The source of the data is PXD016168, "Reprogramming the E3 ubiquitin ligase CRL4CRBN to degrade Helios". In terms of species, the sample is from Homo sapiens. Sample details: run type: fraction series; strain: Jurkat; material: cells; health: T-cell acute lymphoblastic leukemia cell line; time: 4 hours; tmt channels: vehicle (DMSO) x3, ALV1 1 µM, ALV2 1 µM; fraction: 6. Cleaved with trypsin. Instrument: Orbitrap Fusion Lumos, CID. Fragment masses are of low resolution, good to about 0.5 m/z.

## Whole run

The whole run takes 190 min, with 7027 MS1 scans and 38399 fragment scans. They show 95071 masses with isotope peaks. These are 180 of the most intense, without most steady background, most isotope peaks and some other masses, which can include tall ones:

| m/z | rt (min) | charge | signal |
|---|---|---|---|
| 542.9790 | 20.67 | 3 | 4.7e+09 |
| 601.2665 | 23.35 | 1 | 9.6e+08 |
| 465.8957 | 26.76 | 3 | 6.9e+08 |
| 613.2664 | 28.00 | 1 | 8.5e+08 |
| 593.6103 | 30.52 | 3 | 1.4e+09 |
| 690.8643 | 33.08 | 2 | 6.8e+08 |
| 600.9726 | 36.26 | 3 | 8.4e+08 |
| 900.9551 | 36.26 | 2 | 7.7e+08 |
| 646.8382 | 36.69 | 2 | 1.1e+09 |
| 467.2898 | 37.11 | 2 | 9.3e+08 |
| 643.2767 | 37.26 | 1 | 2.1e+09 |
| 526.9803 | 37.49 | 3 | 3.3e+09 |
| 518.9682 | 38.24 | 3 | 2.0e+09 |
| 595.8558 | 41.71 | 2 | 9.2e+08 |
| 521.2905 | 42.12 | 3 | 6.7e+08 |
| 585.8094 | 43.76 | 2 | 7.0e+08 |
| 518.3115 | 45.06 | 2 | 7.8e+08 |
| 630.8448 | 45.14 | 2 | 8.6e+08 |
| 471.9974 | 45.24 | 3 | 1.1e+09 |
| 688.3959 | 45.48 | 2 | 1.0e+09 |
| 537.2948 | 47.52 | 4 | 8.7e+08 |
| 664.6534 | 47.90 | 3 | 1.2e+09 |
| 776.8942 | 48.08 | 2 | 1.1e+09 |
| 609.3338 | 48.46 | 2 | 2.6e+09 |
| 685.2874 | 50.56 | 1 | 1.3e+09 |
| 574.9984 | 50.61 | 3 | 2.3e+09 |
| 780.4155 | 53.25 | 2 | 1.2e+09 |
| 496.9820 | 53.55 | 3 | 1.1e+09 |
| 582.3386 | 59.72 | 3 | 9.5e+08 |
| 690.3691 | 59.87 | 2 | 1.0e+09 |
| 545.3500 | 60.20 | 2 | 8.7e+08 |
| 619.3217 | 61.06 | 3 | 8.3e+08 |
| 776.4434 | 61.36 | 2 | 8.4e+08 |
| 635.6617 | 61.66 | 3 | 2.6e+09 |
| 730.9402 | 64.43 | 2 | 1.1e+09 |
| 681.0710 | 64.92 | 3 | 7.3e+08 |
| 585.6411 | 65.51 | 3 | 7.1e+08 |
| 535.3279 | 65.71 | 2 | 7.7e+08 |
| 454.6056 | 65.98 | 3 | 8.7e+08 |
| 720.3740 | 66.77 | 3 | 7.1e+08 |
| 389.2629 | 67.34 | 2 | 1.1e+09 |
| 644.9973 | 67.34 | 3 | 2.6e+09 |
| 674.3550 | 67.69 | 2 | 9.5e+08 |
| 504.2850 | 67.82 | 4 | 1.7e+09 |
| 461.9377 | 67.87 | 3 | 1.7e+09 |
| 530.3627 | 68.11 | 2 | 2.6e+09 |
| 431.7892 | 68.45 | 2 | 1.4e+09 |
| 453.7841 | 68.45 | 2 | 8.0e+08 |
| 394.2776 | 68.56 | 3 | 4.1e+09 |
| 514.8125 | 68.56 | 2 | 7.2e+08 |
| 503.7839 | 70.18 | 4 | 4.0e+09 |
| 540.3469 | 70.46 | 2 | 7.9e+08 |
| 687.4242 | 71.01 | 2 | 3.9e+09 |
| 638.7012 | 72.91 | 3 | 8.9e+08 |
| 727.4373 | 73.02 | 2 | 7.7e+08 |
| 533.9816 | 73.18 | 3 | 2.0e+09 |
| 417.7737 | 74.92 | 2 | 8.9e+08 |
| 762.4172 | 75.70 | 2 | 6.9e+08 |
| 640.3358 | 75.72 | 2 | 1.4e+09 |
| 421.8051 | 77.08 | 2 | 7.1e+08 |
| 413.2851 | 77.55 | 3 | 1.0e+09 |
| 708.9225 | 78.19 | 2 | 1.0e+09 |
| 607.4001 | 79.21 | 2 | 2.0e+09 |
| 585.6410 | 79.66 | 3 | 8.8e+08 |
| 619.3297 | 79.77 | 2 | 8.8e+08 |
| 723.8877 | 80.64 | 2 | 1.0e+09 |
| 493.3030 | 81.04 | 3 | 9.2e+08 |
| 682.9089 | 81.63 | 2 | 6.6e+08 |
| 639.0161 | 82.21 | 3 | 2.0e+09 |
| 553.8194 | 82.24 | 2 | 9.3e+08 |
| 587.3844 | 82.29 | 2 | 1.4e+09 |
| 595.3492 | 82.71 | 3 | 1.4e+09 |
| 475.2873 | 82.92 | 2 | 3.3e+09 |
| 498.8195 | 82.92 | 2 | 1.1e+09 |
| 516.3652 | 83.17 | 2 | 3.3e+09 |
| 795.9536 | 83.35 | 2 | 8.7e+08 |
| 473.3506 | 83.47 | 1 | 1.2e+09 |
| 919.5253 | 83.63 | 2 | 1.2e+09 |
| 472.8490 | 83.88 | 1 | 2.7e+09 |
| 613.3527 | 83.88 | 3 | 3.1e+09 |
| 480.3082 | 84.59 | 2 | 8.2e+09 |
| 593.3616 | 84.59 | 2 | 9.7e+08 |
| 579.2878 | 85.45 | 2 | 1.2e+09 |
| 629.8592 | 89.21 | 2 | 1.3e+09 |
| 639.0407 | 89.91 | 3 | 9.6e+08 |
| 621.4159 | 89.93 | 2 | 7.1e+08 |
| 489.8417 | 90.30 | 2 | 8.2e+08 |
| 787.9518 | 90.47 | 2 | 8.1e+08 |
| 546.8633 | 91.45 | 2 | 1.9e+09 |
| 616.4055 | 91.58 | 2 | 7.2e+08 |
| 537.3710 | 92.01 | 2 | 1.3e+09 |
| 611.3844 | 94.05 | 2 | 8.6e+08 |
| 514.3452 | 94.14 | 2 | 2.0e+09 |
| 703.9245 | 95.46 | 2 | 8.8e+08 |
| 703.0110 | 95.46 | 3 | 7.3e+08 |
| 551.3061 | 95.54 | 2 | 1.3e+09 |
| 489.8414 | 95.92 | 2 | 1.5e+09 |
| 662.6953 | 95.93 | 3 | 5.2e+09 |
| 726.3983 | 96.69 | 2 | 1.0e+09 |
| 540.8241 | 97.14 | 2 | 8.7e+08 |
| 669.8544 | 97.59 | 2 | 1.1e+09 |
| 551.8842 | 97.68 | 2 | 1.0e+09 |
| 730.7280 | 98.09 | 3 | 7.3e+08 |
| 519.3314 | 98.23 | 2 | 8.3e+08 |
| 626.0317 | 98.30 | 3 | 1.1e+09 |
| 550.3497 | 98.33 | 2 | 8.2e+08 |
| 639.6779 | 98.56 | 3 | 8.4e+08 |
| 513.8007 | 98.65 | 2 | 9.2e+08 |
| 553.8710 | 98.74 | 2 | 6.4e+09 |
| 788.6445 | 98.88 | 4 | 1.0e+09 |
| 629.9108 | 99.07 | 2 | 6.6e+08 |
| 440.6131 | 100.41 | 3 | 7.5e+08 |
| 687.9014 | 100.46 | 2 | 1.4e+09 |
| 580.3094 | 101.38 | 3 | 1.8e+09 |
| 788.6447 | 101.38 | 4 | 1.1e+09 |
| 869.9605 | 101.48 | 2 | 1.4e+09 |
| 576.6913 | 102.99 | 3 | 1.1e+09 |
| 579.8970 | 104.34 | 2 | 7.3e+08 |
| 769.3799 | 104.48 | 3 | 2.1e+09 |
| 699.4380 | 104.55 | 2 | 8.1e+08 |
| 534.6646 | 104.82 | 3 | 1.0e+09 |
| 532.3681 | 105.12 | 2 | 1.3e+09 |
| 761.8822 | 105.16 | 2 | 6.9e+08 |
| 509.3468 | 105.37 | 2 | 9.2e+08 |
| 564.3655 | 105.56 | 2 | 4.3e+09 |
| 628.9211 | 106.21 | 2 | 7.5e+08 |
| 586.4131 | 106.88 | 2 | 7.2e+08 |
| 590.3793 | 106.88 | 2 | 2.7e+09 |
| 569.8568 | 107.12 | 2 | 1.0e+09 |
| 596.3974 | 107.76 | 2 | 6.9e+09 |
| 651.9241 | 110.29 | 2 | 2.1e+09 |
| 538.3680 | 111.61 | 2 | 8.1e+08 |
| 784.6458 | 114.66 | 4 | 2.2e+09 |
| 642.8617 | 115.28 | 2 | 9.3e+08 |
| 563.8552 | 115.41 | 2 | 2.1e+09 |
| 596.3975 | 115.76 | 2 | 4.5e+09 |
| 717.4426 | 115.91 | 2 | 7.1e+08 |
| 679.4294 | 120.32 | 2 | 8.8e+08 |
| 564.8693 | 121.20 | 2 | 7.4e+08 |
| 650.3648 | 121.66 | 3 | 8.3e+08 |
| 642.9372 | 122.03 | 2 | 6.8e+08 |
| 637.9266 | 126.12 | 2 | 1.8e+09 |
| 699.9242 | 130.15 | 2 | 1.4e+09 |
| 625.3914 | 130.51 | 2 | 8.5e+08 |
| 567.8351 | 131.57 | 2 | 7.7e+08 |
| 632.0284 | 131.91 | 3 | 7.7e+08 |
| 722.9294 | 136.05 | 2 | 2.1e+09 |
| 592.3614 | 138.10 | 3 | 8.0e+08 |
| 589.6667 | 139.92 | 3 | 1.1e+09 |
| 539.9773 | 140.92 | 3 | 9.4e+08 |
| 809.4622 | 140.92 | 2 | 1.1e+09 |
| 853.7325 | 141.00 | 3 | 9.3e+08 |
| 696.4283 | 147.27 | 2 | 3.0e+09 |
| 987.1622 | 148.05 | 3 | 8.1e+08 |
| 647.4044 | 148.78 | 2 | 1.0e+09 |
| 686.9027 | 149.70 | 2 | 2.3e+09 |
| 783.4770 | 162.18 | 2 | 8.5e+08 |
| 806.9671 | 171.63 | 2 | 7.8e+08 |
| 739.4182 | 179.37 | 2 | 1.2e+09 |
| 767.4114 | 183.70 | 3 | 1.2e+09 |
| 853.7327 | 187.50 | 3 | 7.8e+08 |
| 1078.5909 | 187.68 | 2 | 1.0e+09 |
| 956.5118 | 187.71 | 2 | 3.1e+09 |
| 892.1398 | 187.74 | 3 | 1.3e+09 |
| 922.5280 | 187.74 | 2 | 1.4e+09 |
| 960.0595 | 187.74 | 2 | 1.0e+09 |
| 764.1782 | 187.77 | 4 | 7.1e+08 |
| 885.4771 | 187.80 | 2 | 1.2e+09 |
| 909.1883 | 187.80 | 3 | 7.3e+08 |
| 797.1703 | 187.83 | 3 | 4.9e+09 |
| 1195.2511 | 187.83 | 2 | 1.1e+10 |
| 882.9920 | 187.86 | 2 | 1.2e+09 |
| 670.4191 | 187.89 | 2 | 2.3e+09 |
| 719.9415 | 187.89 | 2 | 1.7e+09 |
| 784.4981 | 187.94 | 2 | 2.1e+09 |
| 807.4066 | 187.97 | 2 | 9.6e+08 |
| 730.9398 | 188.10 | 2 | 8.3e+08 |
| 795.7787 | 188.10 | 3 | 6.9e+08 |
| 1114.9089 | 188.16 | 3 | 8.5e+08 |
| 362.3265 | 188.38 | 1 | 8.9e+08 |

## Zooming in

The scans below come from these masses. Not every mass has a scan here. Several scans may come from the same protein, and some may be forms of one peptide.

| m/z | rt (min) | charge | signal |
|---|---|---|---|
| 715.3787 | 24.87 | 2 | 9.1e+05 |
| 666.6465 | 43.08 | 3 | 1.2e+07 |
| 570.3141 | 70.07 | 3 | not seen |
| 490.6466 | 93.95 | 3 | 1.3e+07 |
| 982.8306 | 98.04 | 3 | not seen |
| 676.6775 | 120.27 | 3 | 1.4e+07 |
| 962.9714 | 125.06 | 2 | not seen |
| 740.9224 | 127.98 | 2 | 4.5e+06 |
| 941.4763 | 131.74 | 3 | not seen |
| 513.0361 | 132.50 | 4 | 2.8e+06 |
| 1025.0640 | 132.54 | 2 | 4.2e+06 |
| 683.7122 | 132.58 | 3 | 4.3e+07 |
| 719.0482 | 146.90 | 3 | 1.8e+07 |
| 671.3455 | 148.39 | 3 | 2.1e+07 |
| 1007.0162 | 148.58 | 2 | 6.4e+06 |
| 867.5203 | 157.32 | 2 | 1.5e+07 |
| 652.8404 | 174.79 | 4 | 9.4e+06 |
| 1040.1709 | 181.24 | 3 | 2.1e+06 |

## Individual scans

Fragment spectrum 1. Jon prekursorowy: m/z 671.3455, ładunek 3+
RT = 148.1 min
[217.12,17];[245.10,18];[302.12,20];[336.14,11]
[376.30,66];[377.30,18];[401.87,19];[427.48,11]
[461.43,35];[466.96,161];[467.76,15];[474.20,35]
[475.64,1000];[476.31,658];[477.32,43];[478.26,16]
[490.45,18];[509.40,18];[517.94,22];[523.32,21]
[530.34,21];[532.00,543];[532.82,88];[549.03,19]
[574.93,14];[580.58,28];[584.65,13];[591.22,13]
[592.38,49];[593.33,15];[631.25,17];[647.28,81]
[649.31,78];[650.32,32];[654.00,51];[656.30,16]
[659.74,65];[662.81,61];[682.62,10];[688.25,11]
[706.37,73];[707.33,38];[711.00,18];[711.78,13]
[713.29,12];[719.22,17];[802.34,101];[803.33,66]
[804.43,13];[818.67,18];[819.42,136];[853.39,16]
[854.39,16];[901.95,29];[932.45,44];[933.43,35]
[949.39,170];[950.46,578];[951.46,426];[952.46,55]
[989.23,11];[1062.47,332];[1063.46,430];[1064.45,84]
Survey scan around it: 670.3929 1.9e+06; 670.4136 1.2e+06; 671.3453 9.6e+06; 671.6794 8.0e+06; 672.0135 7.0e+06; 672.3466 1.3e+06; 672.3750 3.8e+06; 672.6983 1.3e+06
Peaks accounted for:
376.30,y1 +K[TMT6plex]
592.38,y3 +DT
649.31,y4 +G
706.37,y5 +G
950.46,y7 +PF
475.64,y7(2+)
1063.46,y8 +I
662.81,y10(2+) +NF
802.34,b5
949.39,b6 +F
1062.47,b7 +I
532.00,b7(2+)
466.96,y7-18(2+)
377.30,y1+i
593.33,y3+i
650.32,y4+i
707.33,y5+i
803.33,b5+i
951.46,y7+i
1064.45,y8+i
First choice: [TMT6plex]-MDDPNFIPFGGDTK[TMT6plex]
Probability correct: 0.99
From: Transforming acidic coiled-coil-containing protein 3 (TACC3, Q9Y6A5)

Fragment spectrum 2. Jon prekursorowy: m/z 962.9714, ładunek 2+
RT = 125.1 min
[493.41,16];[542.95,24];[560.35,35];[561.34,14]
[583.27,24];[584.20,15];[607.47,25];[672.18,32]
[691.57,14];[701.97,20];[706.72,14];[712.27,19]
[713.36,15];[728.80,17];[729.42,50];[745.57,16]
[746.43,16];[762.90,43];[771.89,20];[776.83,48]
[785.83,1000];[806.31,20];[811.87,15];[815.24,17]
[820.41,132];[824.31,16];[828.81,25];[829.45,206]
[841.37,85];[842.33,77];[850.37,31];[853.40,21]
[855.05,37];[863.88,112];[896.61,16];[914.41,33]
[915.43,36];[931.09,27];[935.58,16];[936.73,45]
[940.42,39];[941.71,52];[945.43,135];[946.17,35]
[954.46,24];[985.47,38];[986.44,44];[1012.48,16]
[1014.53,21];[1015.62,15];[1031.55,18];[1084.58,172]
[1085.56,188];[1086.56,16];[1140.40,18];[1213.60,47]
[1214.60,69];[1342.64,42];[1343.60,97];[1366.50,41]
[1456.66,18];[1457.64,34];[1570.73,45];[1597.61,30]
Peaks accounted for:
583.27,y5
712.27,y6 +E
841.37,y7 +E
940.42,y8 +V
560.35,b4
914.41,b7 +PEQ
985.47,b8 +A
1084.58,b9 +V
1213.60,b10 +E
1342.64,b11 +E
1456.66,b12 +N
561.34,b4+i
First choice: [TMT6plex]-VSGSPEQAVEENLSSY
Probability correct: 0.90
From: Transforming acidic coiled-coil-containing protein 3 (TACC3, Q9Y6A5)

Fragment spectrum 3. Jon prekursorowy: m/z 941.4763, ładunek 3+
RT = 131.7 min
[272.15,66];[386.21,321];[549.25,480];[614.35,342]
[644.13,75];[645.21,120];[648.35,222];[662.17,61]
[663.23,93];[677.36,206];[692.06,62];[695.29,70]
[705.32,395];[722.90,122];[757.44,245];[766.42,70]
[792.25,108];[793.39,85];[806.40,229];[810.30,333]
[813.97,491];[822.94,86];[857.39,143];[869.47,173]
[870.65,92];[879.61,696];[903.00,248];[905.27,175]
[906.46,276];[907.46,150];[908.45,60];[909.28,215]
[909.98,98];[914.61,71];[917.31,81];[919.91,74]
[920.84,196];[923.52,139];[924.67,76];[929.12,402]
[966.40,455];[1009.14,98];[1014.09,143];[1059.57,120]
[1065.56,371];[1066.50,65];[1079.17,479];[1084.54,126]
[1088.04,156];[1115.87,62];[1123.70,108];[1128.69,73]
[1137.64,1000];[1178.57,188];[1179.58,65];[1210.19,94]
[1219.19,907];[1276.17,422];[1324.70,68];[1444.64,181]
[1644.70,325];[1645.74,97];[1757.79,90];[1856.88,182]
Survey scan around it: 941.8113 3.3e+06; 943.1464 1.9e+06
Peaks accounted for:
272.15,y2 +PR
386.21,y3 +N
549.25,y4 +Y
648.35,y5 +V
705.32,y6 +G
806.40,y7 +T
966.40,y8 +C[Carbamidomethyl]
1065.56,y9 +V
1178.57,y10 +L
614.35,b3 +[TMT6plex]-QQQ
869.47,b6 +PSA
1084.54,b8 +SQ
1444.64,b11 +SC[Carbamidomethyl]I
722.90,b11(2+)
766.42,b12(2+) +S
1644.70,b13 +I
822.94,b13(2+)
1757.79,b14 +L
879.61,b14(2+)
1856.88,b15 +V
929.12,b15(2+)
1009.14,b16(2+) +C[Carbamidomethyl]
1059.57,b17(2+) +T
1088.04,b18(2+) +G
1137.64,b19(2+) +V
1219.19,b20(2+) +Y
1276.17,b21(2+) +N
1324.70,b22(2+) +P
757.44,b12-18(2+)
813.97,b13-18(2+)
919.91,b15-18(2+)
1079.17,b18-18(2+)
1128.69,b19-18(2+)
1210.19,b20-18(2+)
870.65,b6+i
1179.58,y10+i
1645.74,b13+i
First choice: [TMT6plex]-QQQPSASQSC[Carbamidomethyl]ISILVC[Carbamidomethyl]TGVYNPR
Probability correct: 0.99
From: Haloacid dehalogenase-like hydrolase domain-containing 5 (HDHD5, Q9BXW7)

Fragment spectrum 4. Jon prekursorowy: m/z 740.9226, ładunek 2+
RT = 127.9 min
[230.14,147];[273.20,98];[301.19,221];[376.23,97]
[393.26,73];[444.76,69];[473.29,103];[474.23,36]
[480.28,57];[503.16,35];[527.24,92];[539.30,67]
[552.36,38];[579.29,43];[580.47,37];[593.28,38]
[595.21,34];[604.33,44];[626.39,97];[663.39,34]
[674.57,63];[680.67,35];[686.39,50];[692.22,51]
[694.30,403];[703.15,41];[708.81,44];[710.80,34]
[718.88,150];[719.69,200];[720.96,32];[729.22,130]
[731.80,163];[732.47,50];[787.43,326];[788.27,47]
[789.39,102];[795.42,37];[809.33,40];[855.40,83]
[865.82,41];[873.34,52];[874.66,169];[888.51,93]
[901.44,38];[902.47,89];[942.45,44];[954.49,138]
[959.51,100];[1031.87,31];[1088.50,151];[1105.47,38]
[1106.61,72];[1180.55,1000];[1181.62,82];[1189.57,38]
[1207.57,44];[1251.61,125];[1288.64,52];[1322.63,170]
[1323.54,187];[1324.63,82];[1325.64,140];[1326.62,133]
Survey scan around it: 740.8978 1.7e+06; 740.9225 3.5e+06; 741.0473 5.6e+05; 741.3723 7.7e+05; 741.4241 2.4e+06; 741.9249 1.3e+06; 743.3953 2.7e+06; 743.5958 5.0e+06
Peaks accounted for:
593.28,y5
855.40,y7 +YV
954.49,y8 +V
1180.55,y10 +PE
301.19,b1 +[TMT6plex]-A
527.24,b3 +PE
626.39,b4 +V
789.39,b5 +Y
888.51,b6 +V
959.51,b7 +A
1106.61,b8 +F
1207.57,b9 +T
942.45,b7-17
1088.50,b8-18
1189.57,b9-18
1288.64,b10-18
273.20,a1
731.80,precursor-18(2+)
1181.62,y10+i
First choice: [TMT6plex]-APEVYVAFTVR
Probability correct: 0.99
From: Protein-lysine N-methyltransferase EEF2KMT (EEF2KMT, Q96G04) (or a close relative)

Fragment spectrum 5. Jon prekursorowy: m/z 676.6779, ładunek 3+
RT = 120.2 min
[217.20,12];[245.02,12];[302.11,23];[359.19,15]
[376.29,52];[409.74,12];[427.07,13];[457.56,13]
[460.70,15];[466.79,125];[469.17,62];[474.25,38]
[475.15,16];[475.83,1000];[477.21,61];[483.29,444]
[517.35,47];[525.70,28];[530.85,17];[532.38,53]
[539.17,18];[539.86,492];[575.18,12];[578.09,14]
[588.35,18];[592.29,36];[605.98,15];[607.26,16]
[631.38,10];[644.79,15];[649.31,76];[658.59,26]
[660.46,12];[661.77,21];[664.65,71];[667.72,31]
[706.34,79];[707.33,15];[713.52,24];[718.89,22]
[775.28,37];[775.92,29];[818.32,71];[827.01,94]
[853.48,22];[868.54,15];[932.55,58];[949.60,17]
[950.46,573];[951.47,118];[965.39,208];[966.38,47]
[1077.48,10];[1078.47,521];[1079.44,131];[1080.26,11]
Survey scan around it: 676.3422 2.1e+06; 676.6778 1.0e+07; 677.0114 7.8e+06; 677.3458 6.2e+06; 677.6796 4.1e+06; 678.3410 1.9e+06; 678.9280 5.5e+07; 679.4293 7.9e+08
Compared with scan 1, the neutral mass is about 16.00 Da heavier. The peaks in common include scan 1's y1, y3, y4, y5, y7 and y7(2+). Moved by the same mass, divided by the ion's charge: that scan's b5 to 818.32, b6 to 965.39, b7 to 1078.47, b7(2+) to 539.86.
Peaks accounted for:
376.29,y1 +K[TMT6plex]
477.21,y2 +T
592.29,y3 +D
649.31,y4 +G
706.34,y5 +G
853.48,y6 +F
950.46,y7 +P
475.83,y7(2+)
532.38,y8(2+) +I
818.32,b5
965.39,b6 +F
483.29,b6(2+)
1078.47,b7 +I
539.86,b7(2+)
661.77,b9(2+) +PF
718.89,b11(2+) +GG
827.01,b13(2+) +DT
932.55,y7-18
466.79,y7-18(2+)
474.25,b2-18
475.15,b2-18+i
707.33,y5+i
951.47,y7+i
966.38,b6+i
1079.44,b7+i
First choice: [TMT6plex]-M[Oxidation]DDPNFIPFGGDTK[TMT6plex]
Probability correct: 0.99
From: Transforming acidic coiled-coil-containing protein 3 (TACC3, Q9Y6A5)

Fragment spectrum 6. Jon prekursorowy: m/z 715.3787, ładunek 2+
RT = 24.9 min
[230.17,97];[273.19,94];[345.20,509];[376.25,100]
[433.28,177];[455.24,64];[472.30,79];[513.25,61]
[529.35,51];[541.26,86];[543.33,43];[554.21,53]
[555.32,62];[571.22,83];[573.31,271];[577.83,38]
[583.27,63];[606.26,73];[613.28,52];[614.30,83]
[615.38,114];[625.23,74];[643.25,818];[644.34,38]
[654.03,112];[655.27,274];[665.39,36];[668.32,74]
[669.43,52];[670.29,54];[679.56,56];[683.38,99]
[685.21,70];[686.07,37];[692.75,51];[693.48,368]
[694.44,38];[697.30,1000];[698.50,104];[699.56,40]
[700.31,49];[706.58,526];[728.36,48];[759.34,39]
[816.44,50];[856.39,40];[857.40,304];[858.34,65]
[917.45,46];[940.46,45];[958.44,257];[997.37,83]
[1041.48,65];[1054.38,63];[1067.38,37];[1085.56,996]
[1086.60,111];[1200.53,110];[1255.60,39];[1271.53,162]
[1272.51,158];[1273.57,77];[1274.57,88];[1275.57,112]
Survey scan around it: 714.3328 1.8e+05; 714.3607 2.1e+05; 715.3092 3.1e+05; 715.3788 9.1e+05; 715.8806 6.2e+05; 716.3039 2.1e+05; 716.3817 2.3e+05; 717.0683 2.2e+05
Peaks accounted for:
472.30,y4
573.31,y5 +T
816.44,y7 +NE
917.45,y8 +T
1085.56,y10 +PA
543.33,y10(2+)
345.20,b1 +[TMT6plex]-D
513.25,b3 +PA
614.30,b4 +T
728.36,b5 +N
857.40,b6 +E
958.44,b7 +T
1255.60,b10 +PLS
455.24,y4-17
555.32,y5-18
940.46,b7-18
706.58,precursor-18(2+)
858.34,b6+i
1086.60,y10+i
First choice: [TMT6plex]-DPATNETPLSR
Probability correct: 0.99
From: Armadillo repeat-containing protein 5 (ARMC5, Q96C12)

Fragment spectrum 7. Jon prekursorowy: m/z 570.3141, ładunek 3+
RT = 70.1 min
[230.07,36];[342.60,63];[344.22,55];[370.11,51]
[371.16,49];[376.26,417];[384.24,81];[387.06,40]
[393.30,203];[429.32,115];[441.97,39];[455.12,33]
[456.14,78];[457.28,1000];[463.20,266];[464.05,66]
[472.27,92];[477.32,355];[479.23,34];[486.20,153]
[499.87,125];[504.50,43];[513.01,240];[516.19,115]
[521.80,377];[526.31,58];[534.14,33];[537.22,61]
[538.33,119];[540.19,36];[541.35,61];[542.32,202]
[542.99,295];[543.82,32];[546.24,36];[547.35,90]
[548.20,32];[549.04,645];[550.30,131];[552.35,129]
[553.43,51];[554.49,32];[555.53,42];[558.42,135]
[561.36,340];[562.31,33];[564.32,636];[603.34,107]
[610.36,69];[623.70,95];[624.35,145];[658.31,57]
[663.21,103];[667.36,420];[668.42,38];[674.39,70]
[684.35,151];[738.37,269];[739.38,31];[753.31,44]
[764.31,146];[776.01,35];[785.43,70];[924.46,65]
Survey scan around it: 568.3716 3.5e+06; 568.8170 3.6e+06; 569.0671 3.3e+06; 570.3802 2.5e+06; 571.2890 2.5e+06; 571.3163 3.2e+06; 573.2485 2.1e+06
Peaks accounted for:
376.26,y1 +K[TMT6plex]
610.36,y3 +M[Oxidation]S
667.36,y4 +G
738.37,y5 +A
924.46,y6 +W
547.35,b3 +[TMT6plex]-GFL
684.35,b4 +H
785.43,b5 +T
393.30,b5(2+)
486.20,b6(2+) +W
521.80,b7(2+) +A
550.30,b8(2+) +G
623.70,b9(2+) +M[Oxidation]
384.24,b5-18(2+)
477.32,b6-18(2+)
463.20,y2 or y6(2+)
513.01,b7-18(2+) or y7(2+)
564.32,precursor-18(3+)
548.20,b3+i
668.42,y4+i
739.38,y5+i
First choice: [TMT6plex]-GFLHTWAGM[Oxidation]SK[TMT6plex]
Probability correct: 0.99
From: WD repeat-containing protein 76 (WDR76, Q9H967)

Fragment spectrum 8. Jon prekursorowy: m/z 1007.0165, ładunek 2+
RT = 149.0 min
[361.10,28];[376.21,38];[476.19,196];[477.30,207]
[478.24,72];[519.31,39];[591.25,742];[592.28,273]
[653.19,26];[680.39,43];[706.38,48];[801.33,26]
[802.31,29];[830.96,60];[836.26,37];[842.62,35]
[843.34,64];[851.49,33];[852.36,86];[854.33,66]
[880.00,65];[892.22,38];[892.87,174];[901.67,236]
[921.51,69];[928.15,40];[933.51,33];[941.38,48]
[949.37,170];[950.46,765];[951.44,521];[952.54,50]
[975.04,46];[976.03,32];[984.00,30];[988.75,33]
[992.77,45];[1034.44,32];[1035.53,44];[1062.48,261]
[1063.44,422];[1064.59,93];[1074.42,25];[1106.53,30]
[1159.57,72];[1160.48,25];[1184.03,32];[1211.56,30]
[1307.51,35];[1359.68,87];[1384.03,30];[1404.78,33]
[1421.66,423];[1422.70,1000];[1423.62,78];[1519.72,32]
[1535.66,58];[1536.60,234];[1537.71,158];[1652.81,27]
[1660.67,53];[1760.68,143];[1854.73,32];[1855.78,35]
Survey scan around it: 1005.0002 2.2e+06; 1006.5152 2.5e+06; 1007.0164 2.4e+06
Peaks accounted for:
376.21,y1 +K[TMT6plex]
477.30,y2 +T
592.28,y3 +D
706.38,y5 +GG
950.46,y7 +PF
1063.44,y8 +I
1421.66,y11 +PNF
1536.60,y12 +D
361.10,b1 +[TMT6plex]-M
476.19,b2 +D
591.25,b3 +D
802.31,b5 +PN
949.37,b6 +F
1062.48,b7 +I
1159.57,b8 +P
1535.66,b12
933.51,y7-17
1404.78,y11-17
1519.72,y12-17
921.51,a6
1034.44,a7
478.24,y2+i
951.44,y7+i
1064.59,y8+i
1160.48,b8+i
1537.71,y12+i
First choice: [TMT6plex]-MDDPNFIPFGGDTK[TMT6plex] selected as M+1
Probability correct: 0.99
From: Transforming acidic coiled-coil-containing protein 3 (TACC3, Q9Y6A5)

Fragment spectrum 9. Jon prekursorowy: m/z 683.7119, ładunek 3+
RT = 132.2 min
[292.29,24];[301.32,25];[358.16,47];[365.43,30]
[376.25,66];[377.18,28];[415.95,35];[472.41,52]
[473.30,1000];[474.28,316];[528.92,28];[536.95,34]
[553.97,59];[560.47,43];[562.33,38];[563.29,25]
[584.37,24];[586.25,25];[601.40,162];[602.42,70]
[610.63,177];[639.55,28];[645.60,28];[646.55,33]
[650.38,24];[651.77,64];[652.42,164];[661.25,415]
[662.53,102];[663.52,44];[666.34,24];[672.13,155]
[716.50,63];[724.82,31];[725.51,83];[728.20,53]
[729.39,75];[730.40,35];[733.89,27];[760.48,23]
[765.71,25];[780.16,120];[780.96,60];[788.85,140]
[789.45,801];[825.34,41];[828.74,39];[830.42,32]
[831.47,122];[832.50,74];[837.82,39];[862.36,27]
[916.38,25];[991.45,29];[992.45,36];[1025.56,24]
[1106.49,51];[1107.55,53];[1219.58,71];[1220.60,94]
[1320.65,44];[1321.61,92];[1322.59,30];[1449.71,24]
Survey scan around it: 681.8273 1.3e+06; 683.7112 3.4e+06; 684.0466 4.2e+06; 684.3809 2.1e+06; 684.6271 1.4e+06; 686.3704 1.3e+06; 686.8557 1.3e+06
Peaks accounted for:
376.25,y1 +K[TMT6plex]
473.30,y2 +P
601.40,y3 +Q
301.32,y3(2+)
729.39,y4 +Q
830.42,y5 +T
472.41,y6(2+) +L
666.34,y9(2+) +LC[Carbamidomethyl]D
562.33,b3 +[TMT6plex]-FGQ
831.47,b6 +VGL
991.45,b7 +C[Carbamidomethyl]
1106.49,b8 +D
1219.58,b9 +L
610.63,b9(2+)
1320.65,b10 +T
724.82,b11(2+) +Q
788.85,b12(2+) +Q
584.37,y3-17
651.77,b10-18(2+)
780.16,b12-18(2+)
661.25,b10(2+) or b4
474.28,y2+i
602.42,y3+i
730.40,y4+i
832.50,b6+i
First choice: [TMT6plex]-FGQVGLC[Carbamidomethyl]DLTQQPK[TMT6plex]
Probability correct: 0.99
From: WD repeat-containing protein 76 (WDR76, Q9H967)

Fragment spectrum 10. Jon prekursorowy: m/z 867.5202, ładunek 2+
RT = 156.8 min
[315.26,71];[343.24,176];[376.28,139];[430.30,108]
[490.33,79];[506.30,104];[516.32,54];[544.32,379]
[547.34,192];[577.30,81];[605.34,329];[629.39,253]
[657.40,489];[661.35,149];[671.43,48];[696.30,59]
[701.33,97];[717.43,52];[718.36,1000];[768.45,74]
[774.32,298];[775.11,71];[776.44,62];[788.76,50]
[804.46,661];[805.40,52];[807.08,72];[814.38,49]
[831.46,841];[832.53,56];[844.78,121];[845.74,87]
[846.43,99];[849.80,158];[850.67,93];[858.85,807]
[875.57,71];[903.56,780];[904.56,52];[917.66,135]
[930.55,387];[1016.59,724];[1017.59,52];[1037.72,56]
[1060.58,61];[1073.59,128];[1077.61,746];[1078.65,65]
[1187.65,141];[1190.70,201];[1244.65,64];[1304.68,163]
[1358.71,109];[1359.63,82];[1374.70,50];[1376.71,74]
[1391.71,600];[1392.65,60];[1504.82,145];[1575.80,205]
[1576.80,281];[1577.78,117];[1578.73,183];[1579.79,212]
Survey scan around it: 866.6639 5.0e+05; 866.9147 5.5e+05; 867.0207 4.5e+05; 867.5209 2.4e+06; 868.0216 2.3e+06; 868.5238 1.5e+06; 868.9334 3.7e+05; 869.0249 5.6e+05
Peaks accounted for:
376.28,y1 +K[TMT6plex]
490.33,y2 +N
547.34,y3 +G
661.35,y4 +N
718.36,y5 +G
831.46,y6 +I
930.55,y7 +V
1077.61,y8 +F
1190.70,y9 +I
1304.68,y10 +N
1391.71,y11 +S
696.30,y11(2+)
343.24,b1 +[TMT6plex]-L
430.30,b2 +S
544.32,b3 +N
657.40,b4 +I
804.46,b5 +F
903.56,b6 +V
1016.59,b7 +I
1073.59,b8 +G
1187.65,b9 +N
1244.65,b10 +G
1358.71,b11 +N
701.33,y5-17
814.38,y6-17
1060.58,y8-17
1374.70,y11-17
315.26,a1
516.32,a3
629.39,a4
776.44,a5
875.57,a6
858.85,precursor-18(2+)
805.40,b5+i
832.53,y6+i
904.56,b6+i
1017.59,b7+i
1078.65,y8+i
1359.63,b11+i
1392.65,y11+i
First choice: [TMT6plex]-LSNIFVIGNGNK[TMT6plex]
Probability correct: 0.50
Alternative assignments: [TMT6plex]-ISNIFVIGNGNK[TMT6plex] - 0.50
From: Small ribosomal subunit protein eS4, Y isoform 1 (RPS4Y1, P22090) (or a close relative)

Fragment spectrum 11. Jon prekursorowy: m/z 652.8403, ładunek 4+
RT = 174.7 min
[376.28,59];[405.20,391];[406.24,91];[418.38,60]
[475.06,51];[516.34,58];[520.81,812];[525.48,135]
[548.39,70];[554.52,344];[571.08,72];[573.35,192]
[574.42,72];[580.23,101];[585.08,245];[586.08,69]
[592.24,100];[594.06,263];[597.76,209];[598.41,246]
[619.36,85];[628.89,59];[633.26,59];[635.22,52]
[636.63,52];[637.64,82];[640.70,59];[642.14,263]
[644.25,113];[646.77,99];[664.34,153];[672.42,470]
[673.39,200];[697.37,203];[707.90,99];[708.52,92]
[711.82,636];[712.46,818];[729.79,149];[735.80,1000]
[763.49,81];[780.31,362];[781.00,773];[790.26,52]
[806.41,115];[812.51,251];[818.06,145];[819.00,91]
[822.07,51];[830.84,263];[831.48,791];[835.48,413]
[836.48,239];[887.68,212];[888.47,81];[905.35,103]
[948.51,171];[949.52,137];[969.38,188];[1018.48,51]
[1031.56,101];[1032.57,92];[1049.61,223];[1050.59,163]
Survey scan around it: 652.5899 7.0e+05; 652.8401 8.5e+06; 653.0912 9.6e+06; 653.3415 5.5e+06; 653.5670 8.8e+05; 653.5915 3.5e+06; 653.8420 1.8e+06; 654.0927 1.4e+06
Peaks accounted for: none
First choice: unassigned

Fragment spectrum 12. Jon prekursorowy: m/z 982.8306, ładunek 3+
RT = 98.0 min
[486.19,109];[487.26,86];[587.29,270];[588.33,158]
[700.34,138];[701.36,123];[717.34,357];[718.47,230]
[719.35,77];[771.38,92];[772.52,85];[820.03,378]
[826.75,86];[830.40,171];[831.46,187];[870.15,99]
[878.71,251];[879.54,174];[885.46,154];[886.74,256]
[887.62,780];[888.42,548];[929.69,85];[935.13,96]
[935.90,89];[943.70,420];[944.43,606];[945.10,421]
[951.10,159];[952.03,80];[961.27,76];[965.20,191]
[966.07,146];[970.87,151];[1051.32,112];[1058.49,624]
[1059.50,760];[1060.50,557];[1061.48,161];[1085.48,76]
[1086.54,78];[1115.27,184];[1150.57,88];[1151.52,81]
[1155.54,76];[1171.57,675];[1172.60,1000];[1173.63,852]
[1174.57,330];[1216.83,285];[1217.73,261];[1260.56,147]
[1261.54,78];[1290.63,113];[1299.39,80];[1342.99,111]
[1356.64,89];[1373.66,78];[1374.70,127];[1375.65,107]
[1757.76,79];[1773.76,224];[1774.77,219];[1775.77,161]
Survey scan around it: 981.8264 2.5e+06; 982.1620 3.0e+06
Peaks accounted for:
486.19,y4
587.29,y5 +T
700.34,y6 +L
771.38,y7 +A
885.46,y8 +N
1085.48,y10 +SL
1172.60,y11 +S
1373.66,y13 +NS
943.70,y18(2+)
717.34,b5
830.40,b6 +I
1058.49,b8 +LD
1155.54,y11-17
1356.64,y13-17
886.74,b15(2+) or y17(2+)
1171.57,b9 or y22(2+)
1173.63,y11+i
First choice: [TMT6plex]-NNSGDILDIPSSQNSSSLNALTHSSR selected as M+3
Probability correct: 0.90
From: Kinesin-like protein KIF14 (KIF14, Q15058)

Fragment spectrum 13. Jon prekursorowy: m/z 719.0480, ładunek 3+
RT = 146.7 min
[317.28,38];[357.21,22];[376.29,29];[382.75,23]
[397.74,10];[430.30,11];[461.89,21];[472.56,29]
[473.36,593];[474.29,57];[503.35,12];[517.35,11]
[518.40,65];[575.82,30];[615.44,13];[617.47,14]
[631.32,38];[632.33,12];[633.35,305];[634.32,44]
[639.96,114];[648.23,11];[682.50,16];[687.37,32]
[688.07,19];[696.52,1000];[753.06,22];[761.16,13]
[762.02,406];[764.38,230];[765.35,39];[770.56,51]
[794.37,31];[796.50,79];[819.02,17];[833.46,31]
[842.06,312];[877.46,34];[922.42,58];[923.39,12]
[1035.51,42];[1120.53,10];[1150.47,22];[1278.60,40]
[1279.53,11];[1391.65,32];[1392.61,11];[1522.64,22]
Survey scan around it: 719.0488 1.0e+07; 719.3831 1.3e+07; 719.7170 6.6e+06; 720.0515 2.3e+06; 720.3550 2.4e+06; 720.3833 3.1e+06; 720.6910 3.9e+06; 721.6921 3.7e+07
Peaks accounted for:
376.29,y1 +K[TMT6plex]
473.36,y2 +P
633.35,y3 +C[Carbamidomethyl]
764.38,y4 +M
382.75,y4(2+)
877.46,y5 +L
1120.53,y7 +DQ
430.30,b2 +[TMT6plex]-SL
631.32,b4 +SN
794.37,b5 +Y
922.42,b6 +Q
1035.51,b7 +L
518.40,b7(2+)
1150.47,b8 +D
575.82,b8(2+)
1278.60,b9 +Q
639.96,b9(2+)
1391.65,b10 +L
696.52,b10(2+)
1522.64,b11 +M
762.02,b11(2+)
842.06,b12(2+) +C[Carbamidomethyl]
687.37,b10-18(2+)
753.06,b11-18(2+)
474.29,y2+i
632.33,b4+i
634.32,y3+i
765.35,y4+i
923.39,b6+i
1279.53,b9+i
1392.61,b10+i
First choice: [TMT6plex]-SLSNYQLDQLMC[Carbamidomethyl]PK[TMT6plex]
Probability correct: 0.99
From: WD repeat-containing protein 76 (WDR76, Q9H967)

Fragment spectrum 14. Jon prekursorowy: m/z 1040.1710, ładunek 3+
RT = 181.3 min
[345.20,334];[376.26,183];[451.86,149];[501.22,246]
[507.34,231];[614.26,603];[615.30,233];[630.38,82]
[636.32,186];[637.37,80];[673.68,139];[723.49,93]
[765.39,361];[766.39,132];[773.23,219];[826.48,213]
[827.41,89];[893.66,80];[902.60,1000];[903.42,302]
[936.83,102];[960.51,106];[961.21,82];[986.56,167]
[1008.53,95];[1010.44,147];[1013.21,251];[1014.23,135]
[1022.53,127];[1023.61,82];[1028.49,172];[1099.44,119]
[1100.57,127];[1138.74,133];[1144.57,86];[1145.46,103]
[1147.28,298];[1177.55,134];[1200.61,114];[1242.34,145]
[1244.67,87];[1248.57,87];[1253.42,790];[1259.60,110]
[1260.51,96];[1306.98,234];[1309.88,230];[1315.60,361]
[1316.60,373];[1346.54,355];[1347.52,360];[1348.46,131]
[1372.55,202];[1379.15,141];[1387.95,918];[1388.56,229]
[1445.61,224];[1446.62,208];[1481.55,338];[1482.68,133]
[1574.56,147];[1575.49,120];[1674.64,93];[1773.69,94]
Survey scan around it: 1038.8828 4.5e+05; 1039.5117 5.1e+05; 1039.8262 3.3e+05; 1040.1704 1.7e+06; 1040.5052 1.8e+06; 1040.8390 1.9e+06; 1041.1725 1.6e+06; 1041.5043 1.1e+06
Peaks accounted for:
376.26,y1 +K[TMT6plex]
507.34,y2 +M
636.32,y3 +E
765.39,y4 +E
451.86,y5(2+) +H
1144.57,y7 +LE
1259.60,y8 +D
630.38,y8(2+)
1346.54,y9 +S
1445.61,y10 +V
723.49,y10(2+)
1010.44,y16(2+)
1147.28,y18(2+) +C[Carbamidomethyl]L
1253.42,y20(2+) +PD
1309.88,y21(2+) +L
1387.95,y23(2+) +GV
345.20,b1 +[TMT6plex]-N[Deamidated]
501.22,b3 +GV
614.26,b4 +L
826.48,b6 +PD
986.56,b7 +C[Carbamidomethyl]
1099.44,b8 +L
1200.61,b9 +T
1315.60,b10 +D
1372.55,b11 +G
1574.56,b13 +SD
1177.55,b20(2+)
1242.34,b21(2+) +E
1306.98,b22(2+) +E
902.60,y14(2+) or y5
615.30,b4+i
637.37,y3+i
766.39,y4+i
827.41,b6+i
1260.51,y8+i
1316.60,b10+i
1347.52,y9+i
1446.62,y10+i
1575.49,b13+i
First choice: [TMT6plex]-N[Deamidated]GVLPDC[Carbamidomethyl]LTDGSDVVSDLEHEEMK[TMT6plex]
Probability correct: 0.98
From: Cilia- and flagella-associated protein 36 (CFAP36, Q96G28)

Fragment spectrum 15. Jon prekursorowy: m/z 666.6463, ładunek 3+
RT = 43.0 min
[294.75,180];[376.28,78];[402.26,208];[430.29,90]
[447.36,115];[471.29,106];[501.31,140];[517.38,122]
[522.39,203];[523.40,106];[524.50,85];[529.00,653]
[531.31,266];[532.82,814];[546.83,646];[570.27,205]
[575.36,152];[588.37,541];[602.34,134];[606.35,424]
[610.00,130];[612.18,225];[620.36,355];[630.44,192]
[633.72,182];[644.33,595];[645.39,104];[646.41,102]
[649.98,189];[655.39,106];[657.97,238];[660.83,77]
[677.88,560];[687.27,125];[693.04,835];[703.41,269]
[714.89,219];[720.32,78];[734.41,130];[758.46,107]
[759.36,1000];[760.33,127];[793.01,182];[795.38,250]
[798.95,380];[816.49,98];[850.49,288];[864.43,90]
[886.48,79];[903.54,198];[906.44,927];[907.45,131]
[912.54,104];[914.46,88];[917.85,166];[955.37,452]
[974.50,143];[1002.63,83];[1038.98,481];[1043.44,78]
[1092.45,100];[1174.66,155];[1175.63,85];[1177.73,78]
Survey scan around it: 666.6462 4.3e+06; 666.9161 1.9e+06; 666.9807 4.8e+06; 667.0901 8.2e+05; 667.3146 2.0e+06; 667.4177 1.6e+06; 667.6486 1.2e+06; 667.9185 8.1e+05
Peaks accounted for:
402.26,y3 +INR
531.31,y4 +E
644.33,y5 +I
759.36,y6 +D
906.44,y7 +F
1043.44,y8 +H
522.39,y8(2+)
602.34,y9(2+) +C[Carbamidomethyl]
714.89,y11(2+) +PQ
793.01,y12(2+) +R
529.00,y12(3+)
850.49,y13(2+) +D
914.46,y14(2+) +Q
570.27,b5
795.38,b7 +PQ
955.37,b8 +C[Carbamidomethyl]
1092.45,b9 +H
546.83,b9(2+)
620.36,b10(2+) +F
677.88,b11(2+) +D
734.41,b12(2+) +I
798.95,b13(2+) +E
912.54,b15(2+) +IN
903.54,b15-18(2+)
660.83,precursor-18(3+)
645.39,y5+i
760.33,y6+i
907.45,y7+i
First choice: [Acetyl]-GAQDRPQC[Carbamidomethyl]HFDIEINR
Probability correct: 0.99
From: NK-tumor recognition protein (NKTR, P30414)

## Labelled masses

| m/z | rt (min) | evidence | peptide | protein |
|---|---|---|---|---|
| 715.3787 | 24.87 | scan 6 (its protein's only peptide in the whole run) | [TMT6plex]-DPATNETPLSR | ARMC5 (rests on one peptide) |
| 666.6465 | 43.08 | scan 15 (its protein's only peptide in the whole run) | [Acetyl]-GAQDRPQC[Carbamidomethyl]HFDIEINR | NKTR (rests on one peptide) |
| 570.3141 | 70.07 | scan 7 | [TMT6plex]-GFLHTWAGM[Oxidation]SK[TMT6plex] | WDR76 |
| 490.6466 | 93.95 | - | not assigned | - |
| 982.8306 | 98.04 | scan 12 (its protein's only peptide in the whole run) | [TMT6plex]-NNSGDILDIPSSQNSSSLNALTHSSR selected as M+3 | KIF14 (rests on one peptide) |
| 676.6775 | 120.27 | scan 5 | [TMT6plex]-M[Oxidation]DDPNFIPFGGDTK[TMT6plex] | TACC3 |
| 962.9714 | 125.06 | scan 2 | [TMT6plex]-VSGSPEQAVEENLSSY | TACC3 |
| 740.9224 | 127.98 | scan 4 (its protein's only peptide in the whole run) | [TMT6plex]-APEVYVAFTVR | EEF2KMT (or a close relative) (rests on one peptide) |
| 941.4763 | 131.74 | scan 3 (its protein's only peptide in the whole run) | [TMT6plex]-QQQPSASQSC[Carbamidomethyl]ISILVC[Carbamidomethyl]TGVYNPR | HDHD5 (rests on one peptide) |
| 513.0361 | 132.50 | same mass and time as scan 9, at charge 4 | [TMT6plex]-FGQVGLC[Carbamidomethyl]DLTQQPK[TMT6plex] | WDR76 |
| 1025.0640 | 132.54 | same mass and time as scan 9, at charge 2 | [TMT6plex]-FGQVGLC[Carbamidomethyl]DLTQQPK[TMT6plex] | WDR76 |
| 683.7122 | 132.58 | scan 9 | [TMT6plex]-FGQVGLC[Carbamidomethyl]DLTQQPK[TMT6plex] | WDR76 |
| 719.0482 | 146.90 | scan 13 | [TMT6plex]-SLSNYQLDQLMC[Carbamidomethyl]PK[TMT6plex] | WDR76 |
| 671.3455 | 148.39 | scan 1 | [TMT6plex]-MDDPNFIPFGGDTK[TMT6plex] | TACC3 |
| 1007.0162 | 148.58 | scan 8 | [TMT6plex]-MDDPNFIPFGGDTK[TMT6plex] selected as M+1 | TACC3 |
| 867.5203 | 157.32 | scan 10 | [TMT6plex]-LSNIFVIGNGNK[TMT6plex] (I or L uncertain) | RPS4Y1 (or a close relative) |
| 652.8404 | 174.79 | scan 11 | not assigned | - |
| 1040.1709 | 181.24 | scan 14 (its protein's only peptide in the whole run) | [TMT6plex]-N[Deamidated]GVLPDC[Carbamidomethyl]LTDGSDVVSDLEHEEMK[TMT6plex] | CFAP36 (rests on one peptide) |

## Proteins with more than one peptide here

- Scans 1, 2, 5 and 8: 2 peptides of Transforming acidic coiled-coil-containing protein 3 (TACC3, Q9Y6A5). These scans cover residues 174-189 and 410-423 of its 838 residues.
- Scans 7, 9 and 13: 3 peptides of WD repeat-containing protein 76 (WDR76, Q9H967). These scans cover residues 55-68, 268-278 and 336-349 of its 626 residues.